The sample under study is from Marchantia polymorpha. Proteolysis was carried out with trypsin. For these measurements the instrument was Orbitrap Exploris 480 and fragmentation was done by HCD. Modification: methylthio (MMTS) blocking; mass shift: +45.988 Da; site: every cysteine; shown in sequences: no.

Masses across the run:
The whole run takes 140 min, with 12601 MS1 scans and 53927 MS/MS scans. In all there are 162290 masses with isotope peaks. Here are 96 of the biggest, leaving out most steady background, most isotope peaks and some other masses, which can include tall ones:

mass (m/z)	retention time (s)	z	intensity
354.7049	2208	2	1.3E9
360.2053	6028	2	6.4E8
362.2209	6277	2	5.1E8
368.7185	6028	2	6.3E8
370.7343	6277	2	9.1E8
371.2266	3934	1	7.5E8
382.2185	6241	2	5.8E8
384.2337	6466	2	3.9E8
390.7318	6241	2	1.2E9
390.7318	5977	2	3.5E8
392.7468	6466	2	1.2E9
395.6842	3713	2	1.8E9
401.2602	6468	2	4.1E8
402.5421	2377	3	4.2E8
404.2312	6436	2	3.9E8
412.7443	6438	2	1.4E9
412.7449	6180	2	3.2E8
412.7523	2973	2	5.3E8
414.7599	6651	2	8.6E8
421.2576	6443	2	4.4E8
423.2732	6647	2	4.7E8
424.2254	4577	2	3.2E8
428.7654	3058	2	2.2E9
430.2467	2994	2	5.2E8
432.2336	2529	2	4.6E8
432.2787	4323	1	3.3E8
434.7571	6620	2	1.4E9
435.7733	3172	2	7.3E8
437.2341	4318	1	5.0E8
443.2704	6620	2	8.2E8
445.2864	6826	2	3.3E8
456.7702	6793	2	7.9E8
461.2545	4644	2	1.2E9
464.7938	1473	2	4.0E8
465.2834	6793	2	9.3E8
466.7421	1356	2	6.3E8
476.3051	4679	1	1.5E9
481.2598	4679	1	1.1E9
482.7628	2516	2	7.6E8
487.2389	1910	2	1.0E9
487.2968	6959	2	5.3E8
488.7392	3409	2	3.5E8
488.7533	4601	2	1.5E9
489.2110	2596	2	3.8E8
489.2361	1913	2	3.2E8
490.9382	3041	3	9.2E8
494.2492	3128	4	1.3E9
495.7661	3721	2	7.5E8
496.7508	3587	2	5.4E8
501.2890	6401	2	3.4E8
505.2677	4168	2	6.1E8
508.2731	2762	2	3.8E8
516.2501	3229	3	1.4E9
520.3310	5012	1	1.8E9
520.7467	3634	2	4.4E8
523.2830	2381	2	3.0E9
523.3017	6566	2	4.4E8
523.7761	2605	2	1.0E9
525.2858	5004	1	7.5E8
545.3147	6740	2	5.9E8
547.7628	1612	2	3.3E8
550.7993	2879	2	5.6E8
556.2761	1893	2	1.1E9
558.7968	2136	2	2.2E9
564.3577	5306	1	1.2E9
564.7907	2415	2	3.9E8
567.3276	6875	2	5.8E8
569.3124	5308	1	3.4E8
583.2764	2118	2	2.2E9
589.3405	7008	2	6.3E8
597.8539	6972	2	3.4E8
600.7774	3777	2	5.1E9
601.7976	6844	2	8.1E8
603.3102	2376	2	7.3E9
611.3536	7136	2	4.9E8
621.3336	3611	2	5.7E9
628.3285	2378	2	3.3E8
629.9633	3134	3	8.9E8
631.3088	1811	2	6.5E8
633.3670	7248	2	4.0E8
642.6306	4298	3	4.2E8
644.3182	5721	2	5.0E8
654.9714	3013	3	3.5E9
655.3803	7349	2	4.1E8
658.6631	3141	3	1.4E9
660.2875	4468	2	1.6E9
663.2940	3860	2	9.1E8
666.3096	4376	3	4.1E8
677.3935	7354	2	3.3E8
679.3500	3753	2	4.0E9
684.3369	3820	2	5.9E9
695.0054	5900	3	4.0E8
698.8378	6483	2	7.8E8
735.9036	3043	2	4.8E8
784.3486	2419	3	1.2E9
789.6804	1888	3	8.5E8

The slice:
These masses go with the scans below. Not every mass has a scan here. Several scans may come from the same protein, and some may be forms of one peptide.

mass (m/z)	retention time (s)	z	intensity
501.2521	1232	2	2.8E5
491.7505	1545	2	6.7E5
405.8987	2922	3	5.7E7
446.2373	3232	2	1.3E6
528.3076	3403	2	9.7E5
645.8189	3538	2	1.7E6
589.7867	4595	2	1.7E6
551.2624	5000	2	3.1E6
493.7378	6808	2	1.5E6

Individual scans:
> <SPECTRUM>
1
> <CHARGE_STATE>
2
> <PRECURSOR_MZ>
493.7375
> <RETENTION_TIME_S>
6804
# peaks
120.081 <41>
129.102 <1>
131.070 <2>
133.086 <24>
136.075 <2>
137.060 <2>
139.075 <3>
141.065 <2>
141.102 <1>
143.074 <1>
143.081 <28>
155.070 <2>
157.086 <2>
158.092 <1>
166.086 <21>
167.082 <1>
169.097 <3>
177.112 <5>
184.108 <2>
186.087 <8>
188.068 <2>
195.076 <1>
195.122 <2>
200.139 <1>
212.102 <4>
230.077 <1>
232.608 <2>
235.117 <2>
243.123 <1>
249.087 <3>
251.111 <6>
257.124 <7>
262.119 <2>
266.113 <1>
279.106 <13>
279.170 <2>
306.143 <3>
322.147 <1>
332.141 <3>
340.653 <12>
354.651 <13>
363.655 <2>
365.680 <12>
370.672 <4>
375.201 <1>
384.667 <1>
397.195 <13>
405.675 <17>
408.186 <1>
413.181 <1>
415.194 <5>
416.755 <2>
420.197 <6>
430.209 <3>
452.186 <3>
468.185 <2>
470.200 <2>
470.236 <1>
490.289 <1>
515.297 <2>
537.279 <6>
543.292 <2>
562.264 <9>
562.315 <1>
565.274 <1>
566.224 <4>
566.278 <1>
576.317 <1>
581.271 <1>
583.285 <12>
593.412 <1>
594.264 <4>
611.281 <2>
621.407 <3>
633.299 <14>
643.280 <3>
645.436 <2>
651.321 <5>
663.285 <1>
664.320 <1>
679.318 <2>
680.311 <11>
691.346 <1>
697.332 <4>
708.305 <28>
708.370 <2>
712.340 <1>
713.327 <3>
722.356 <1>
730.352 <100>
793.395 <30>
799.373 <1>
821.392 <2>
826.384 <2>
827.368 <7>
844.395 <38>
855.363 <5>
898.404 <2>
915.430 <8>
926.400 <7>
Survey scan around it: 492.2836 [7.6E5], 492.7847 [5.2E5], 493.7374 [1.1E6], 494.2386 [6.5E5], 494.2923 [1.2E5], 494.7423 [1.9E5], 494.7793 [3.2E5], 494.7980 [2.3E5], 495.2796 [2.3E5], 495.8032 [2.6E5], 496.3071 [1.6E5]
Identified fragments: none made
Call: no peptide assigned

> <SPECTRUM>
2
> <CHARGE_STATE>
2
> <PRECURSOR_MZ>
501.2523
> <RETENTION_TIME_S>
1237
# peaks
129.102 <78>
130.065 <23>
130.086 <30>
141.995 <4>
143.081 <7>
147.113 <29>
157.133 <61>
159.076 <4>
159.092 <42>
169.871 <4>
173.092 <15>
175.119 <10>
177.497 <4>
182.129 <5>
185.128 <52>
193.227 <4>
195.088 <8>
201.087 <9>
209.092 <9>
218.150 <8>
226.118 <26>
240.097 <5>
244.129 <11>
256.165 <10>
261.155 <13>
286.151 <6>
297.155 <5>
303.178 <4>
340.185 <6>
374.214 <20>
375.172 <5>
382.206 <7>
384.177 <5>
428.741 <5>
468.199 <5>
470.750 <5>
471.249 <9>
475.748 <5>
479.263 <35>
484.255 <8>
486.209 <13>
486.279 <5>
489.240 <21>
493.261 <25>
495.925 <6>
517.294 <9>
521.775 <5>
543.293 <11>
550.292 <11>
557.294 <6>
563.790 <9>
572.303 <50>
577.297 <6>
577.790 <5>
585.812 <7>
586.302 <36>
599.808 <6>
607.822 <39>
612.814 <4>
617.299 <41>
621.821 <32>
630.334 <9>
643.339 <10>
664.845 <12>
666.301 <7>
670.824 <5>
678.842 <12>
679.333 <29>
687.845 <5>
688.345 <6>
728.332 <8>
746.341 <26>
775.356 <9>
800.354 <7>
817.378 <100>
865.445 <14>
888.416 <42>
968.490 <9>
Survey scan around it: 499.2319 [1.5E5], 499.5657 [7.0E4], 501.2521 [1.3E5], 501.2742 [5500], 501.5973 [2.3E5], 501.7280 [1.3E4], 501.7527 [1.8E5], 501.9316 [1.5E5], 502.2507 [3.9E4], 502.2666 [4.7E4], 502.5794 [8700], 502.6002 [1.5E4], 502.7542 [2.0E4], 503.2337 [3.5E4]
Identified fragments: 817.378 y7; 157.133 a2; 185.128 b2; 888.416 y8; 617.299 y5; 746.341 y6; 489.240 y4; 374.214 y3; 175.119 y1; 256.165 b3; 728.332 y6-H2O; 800.354 y7-NH3; 286.151 y2-NH3; 303.178 y2
Call: LAAEQDAQR, probability 0.99

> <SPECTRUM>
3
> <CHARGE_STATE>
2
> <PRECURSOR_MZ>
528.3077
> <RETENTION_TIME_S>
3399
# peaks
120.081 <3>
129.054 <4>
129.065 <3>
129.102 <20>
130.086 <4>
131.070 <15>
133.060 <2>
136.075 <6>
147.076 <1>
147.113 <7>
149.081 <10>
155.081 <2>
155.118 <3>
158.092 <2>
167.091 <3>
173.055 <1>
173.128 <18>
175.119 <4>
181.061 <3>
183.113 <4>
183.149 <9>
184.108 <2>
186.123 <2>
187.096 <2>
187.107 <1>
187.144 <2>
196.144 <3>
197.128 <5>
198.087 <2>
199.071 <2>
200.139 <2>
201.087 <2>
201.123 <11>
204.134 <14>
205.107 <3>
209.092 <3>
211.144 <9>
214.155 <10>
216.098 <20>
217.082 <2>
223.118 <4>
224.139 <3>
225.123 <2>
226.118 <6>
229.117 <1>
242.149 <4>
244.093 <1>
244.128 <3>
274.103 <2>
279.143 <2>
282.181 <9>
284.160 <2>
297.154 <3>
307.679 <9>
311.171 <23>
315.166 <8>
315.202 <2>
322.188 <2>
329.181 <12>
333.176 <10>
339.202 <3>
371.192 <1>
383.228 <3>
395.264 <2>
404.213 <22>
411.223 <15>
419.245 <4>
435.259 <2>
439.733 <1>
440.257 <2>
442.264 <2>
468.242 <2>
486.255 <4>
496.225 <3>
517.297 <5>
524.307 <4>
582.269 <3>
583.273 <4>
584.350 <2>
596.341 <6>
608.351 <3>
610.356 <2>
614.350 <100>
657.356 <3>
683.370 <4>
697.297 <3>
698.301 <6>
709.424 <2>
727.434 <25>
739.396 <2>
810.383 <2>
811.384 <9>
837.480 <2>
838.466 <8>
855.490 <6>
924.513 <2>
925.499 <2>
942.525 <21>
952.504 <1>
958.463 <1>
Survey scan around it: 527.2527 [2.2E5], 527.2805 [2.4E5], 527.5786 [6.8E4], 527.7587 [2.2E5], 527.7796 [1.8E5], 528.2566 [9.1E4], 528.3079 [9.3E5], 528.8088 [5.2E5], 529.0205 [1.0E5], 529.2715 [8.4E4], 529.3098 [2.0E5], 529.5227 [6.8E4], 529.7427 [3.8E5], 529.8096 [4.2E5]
Identified fragments: 614.350 y6; 727.434 y7; 311.171 b3-H2O; 404.213 y4; 942.525 y9; 216.098 SQ internal; 129.102 y1-H2O; 173.128 a2; 411.223 PLAE internal; 204.134 y2; 329.181 b3; 201.123 b2; 333.176 y3; 214.155 QL-CO internal; 282.181 PLA internal; 211.144 LP internal; 307.679 y6++; 183.149 LP-CO internal; 315.166 y3-H2O; 838.466 y8-NH3; 147.113 y1; 855.490 y8; 596.341 y6-H2O; 517.297 y5; 242.149 QL internal; 419.245 y8-H2O++; 130.086 y1-NH3; 183.113 b2-H2O; 339.202 QLP internal; 837.480 y8-H2O; 468.242 PLAEG internal; 198.087 SQ-H2O internal; 186.123 y2-H2O; 709.424 y7-H2O; 924.513 y9-H2O; 925.499 y9-NH3; 201.087 AE internal; 442.264 b4; 395.264 LPLA internal; 187.107 y2-NH3; 371.192 LAEG internal
Call: ISQLPLAEGK, probability 0.99

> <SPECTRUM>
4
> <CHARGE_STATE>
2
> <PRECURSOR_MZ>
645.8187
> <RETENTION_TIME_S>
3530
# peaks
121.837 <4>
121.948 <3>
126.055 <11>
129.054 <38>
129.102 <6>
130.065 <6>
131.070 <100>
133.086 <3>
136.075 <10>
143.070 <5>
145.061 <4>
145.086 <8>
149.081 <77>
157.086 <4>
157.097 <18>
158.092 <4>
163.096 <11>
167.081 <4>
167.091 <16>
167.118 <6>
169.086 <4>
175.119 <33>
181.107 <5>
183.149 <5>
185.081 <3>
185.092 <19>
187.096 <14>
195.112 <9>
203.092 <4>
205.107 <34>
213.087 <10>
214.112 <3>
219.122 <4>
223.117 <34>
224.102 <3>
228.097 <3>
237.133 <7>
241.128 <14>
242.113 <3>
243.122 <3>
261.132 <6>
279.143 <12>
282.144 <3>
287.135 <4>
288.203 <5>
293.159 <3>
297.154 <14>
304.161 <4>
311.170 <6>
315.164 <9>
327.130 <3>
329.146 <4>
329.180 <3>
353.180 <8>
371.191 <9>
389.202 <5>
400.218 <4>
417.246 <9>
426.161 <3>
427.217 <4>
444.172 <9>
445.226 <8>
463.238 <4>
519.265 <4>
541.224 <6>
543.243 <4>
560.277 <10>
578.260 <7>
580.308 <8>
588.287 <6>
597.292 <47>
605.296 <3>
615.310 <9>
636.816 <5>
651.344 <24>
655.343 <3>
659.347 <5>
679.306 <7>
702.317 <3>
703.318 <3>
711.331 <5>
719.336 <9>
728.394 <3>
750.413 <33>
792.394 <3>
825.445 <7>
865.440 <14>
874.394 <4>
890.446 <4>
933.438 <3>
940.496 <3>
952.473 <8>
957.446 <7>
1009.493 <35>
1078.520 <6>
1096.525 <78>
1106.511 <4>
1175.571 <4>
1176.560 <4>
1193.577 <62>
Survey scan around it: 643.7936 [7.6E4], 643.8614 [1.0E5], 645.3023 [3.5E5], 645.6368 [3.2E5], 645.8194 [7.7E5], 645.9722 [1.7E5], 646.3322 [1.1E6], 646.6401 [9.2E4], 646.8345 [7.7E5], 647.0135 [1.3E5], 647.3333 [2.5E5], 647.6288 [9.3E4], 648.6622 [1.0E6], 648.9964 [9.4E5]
Identified fragments: 1096.525 y10; 1193.577 y11; 597.292 y11++; 1009.493 y9; 750.413 y6; 175.119 y1; 651.344 y5; 865.440 y7; 136.075 imm Y; 444.172 PSGSD internal; 195.112 b2; 417.246 y3; 580.308 y4; 952.473 y8; 588.287 y11-H2O++; 541.224 b6; 1078.520 y10-H2O; 167.118 a2; 711.331 b8; 636.816 parent-H2O++; 158.092 y1-NH3; 874.394 b9; 1175.571 y11-H2O; 1176.560 y11-NH3; 329.146 PSGS internal; 543.243 PSGSDV internal; 400.218 y3-NH3; 287.135 y2-NH3; 304.161 y2; 224.102 PSG-H2O internal; 282.144 b3; 242.113 PSG internal
Call: PPSGSDVAYLER, probability 0.99

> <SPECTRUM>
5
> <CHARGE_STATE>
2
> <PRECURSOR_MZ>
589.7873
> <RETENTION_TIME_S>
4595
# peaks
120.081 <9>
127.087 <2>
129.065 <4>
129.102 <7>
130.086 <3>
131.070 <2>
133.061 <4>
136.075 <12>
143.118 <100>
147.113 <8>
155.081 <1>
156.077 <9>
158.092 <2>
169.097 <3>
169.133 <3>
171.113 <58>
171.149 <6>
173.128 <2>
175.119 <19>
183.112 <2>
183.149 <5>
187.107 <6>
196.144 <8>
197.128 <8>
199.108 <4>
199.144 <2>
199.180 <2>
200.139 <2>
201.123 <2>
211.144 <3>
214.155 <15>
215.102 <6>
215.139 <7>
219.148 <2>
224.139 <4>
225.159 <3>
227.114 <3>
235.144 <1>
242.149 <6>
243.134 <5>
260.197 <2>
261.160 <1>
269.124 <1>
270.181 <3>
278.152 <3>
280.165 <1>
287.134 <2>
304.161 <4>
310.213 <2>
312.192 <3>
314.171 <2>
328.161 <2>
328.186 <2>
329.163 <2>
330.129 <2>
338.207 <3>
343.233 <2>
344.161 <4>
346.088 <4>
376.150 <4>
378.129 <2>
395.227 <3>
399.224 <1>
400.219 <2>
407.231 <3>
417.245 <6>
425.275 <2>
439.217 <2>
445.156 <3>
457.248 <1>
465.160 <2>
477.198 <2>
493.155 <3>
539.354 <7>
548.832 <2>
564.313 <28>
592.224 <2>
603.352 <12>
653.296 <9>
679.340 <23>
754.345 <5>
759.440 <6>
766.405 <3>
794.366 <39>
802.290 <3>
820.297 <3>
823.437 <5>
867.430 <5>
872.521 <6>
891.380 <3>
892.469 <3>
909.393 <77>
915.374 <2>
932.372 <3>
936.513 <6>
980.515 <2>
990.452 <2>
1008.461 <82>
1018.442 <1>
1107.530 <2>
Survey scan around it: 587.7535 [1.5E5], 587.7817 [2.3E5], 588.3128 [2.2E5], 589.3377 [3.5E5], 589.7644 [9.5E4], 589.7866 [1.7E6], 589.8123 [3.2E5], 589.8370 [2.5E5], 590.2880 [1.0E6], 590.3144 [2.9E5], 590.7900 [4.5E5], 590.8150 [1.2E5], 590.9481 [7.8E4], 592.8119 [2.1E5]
Identified fragments: 143.118 a2; 1008.461 y8; 909.393 y7; 171.113 b2; 794.366 y6; 564.313 y4; 679.340 y5; 175.119 y1; 120.081 imm F; 215.139 LE-CO internal; 215.102 VD internal; 171.149 VV-CO internal; 417.245 y3; 187.107 VD-CO internal; 243.134 LE internal; 304.161 y2; 346.088 DDD internal; 270.181 b3; 891.380 y7-H2O; 445.156 VDDD internal; 493.155 DDDF internal; 990.452 y8-H2O; 400.219 y3-NH3; 314.171 VVD internal; 199.144 VV internal; 330.129 VDD internal; 378.129 DDF internal; 158.092 y1-NH3; 287.134 y2-NH3; 1107.530 y9; 261.160 FL internal
Call: AVVDDDFLER, probability 0.99

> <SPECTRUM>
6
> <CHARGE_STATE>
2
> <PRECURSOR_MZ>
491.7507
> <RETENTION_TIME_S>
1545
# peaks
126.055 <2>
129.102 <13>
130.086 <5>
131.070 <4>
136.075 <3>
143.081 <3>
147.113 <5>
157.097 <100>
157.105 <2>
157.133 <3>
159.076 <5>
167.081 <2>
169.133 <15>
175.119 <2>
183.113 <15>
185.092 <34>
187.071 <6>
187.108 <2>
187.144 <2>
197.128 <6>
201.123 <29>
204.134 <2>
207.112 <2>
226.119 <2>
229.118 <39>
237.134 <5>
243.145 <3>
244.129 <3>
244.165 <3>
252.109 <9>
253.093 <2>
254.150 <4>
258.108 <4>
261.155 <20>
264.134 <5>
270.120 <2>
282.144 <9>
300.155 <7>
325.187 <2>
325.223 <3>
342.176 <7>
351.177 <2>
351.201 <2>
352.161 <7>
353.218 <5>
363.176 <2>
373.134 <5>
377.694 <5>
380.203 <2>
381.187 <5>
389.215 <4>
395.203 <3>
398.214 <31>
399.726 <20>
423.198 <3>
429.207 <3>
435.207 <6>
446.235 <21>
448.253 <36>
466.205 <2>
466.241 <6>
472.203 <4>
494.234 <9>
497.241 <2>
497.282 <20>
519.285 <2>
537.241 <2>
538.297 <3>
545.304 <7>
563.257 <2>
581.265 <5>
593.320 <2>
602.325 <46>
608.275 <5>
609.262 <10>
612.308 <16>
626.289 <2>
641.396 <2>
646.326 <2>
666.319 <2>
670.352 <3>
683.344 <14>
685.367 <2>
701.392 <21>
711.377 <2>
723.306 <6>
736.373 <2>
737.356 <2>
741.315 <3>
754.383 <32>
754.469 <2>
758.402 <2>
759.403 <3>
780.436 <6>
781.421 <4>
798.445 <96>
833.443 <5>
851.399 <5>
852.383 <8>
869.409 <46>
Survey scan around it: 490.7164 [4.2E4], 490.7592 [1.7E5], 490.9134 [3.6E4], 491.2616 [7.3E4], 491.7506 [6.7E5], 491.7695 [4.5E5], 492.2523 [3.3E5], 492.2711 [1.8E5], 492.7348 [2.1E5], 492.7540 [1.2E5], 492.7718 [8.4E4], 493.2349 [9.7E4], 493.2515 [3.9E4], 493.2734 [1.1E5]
Identified fragments: 869.409 y8; 229.118 b2; 754.383 y7; 398.214 y3; 201.123 a2; 261.155 y2; 497.282 y4; 612.308 y5; 683.344 y6; 129.102 y1-H2O; 282.144 b3-H2O; 852.383 y8-NH3; 300.155 b3; 352.161 DVH internal; 342.176 y6++; 435.207 y8++; 373.134 DAAD internal; 381.187 y3-NH3; 377.694 y7++; 147.113 y1; 851.399 y8-H2O; 130.086 y1-NH3; 258.108 DAA internal; 244.129 y2-NH3; 423.198 ADVH internal; 243.145 y2-H2O; 380.203 y3-H2O; 737.356 y7-NH3; 351.177 VHN internal; 466.205 DVHN internal; 736.373 y7-H2O; 666.319 y6-NH3
Call: IDAADVHNK, probability 0.99

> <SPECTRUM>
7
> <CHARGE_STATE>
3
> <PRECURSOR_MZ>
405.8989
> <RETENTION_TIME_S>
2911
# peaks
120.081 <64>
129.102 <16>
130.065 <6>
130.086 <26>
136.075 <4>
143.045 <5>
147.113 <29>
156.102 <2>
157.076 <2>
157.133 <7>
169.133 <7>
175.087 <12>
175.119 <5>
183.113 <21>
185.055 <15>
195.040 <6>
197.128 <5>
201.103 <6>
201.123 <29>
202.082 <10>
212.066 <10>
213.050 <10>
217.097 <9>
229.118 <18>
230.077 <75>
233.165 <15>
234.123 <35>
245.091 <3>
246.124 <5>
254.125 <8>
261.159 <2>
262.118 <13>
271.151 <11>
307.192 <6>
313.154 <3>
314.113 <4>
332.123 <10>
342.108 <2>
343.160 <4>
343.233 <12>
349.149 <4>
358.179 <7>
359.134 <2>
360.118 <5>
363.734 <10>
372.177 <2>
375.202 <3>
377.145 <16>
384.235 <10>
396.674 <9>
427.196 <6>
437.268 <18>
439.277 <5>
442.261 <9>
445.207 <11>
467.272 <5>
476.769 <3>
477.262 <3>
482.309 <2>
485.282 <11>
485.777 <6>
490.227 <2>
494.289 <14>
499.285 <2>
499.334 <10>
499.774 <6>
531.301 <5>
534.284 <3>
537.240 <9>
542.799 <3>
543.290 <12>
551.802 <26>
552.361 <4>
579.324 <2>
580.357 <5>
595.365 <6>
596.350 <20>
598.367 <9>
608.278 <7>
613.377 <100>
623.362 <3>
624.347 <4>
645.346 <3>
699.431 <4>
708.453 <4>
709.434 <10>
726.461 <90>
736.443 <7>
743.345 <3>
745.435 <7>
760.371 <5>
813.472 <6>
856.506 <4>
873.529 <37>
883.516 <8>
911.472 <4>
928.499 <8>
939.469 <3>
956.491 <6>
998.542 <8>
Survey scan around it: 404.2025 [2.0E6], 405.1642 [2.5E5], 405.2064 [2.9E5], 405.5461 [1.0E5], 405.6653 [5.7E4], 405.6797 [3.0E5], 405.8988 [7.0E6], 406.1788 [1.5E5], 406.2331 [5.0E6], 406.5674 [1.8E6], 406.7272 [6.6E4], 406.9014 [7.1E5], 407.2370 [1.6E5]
Identified fragments: 613.377 y5; 726.461 y6; 230.077 DN internal; 120.081 imm F; 873.529 y7; 234.123 NF-CO internal; 201.123 a2; 147.113 y1; 130.086 y1-NH3; 551.802 y9++; 596.350 y5-NH3; 229.118 b2; 437.268 y7++; 129.102 y1-H2O; 377.145 DNF internal; 233.165 FI-CO internal; 494.289 y8++; 262.118 NF internal; 343.233 y3; 543.290 y9-NH3++; 271.151 NR internal; 499.334 y4; 202.082 DN-CO internal; 709.434 y6-NH3; 363.734 y6++; 384.235 INR internal; 169.133 PV-CO internal; 307.192 y5++; 485.777 y8-NH3++; 467.272 NRPV internal; 531.301 FINR internal; 197.128 PV internal; 856.506 y7-NH3; 343.160 b3; 542.799 y9-H2O++; 375.202 NFI internal; 482.309 y4-NH3; 261.159 FI internal; 490.227 b4
Call: LDNFINRPVK, probability 0.99

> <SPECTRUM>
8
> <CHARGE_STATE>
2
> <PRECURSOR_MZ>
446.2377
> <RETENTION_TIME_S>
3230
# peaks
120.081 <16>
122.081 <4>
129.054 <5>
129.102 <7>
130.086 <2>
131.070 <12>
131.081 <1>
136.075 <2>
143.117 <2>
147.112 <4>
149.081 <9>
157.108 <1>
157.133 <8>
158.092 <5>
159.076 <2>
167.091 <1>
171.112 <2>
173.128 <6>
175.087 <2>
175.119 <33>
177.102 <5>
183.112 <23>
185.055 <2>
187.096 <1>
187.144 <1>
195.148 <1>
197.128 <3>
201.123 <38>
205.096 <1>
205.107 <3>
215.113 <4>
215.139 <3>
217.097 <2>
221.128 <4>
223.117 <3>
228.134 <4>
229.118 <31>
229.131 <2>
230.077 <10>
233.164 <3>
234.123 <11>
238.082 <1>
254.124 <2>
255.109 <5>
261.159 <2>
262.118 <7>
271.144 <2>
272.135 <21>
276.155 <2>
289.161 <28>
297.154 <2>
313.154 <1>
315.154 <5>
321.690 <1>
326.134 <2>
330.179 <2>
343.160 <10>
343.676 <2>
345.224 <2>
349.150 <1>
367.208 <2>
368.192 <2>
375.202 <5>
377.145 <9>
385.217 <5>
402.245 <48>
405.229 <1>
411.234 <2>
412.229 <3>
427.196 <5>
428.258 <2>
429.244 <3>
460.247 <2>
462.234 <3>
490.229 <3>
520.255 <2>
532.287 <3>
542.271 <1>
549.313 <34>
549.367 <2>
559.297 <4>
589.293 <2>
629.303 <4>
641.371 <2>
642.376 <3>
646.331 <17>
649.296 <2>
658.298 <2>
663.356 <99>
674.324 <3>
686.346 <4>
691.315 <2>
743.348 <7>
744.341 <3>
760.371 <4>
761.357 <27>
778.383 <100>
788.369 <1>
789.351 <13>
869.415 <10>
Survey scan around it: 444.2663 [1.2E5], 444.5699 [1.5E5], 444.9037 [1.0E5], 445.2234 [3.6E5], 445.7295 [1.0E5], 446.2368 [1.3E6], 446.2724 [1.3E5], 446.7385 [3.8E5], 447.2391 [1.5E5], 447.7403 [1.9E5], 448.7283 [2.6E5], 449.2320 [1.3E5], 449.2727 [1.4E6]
Against scan 7, this peptide measures about 324.21 Da lighter. The peaks in common include that scan's b2, b3 and b4. Moved by the same mass: scan 7's y4 to 175.119 (y1 here), y5 to 289.161 (y2 here), y6 to 402.245 (y3 here), y7 to 549.313 (y4 here).
Identified fragments: 778.383 y6; 663.356 y5; 402.245 y3; 201.123 a2; 549.313 y4; 175.119 y1; 229.118 b2; 289.161 y2; 761.357 y6-NH3; 272.135 y2-NH3; 646.331 y5-NH3; 120.081 imm F; 234.123 NF-CO internal; 343.160 b3; 230.077 DN internal; 377.145 DNF internal; 262.118 NF internal; 385.217 y3-NH3; 375.202 NFI internal; 158.092 y1-NH3; 228.134 IN internal; 760.371 y6-H2O; 462.234 a4; 532.287 y4-NH3; 490.229 b4; 233.164 FI-CO internal; 326.134 b3-NH3; 261.159 FI internal; 157.108 y1-H2O
Call: LDNFINR, probability 0.99

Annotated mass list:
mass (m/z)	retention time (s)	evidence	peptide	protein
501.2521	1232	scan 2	LAAEQDAQR	V-type proton ATPase subunit G (A0A176VVJ0)
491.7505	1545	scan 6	IDAADVHNK	Large ribosomal subunit protein eL14 domain-containing protein (A0A176WRL1)
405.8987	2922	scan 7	LDNFINRPVK	birA of Escherichia coli, a contaminant
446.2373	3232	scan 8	LDNFINR	birA of Escherichia coli, a contaminant
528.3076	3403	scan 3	ISQLPLAEGK	Adenosine kinase (A0A176VX86)
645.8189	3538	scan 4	PPSGSDVAYLER	Adenosine kinase (A0A176VX86)
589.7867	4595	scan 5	AVVDDDFLER	Adenosine kinase (A0A176VX86)
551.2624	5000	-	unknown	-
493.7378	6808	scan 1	unknown	-

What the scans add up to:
- Scans 3, 4 and 5: 3 peptides of Adenosine kinase (AXG93_48s1130, A0A176VX86). These scans cover residues 2-13, 27-36 and 252-261 of its 349 residues.
- Scans 7 and 8: 2 peptides of Bifunctional ligase/repressor BirA (birA, P06709, Escherichia coli), a common contaminant. These scans cover residues 268-277 of its 321 residues.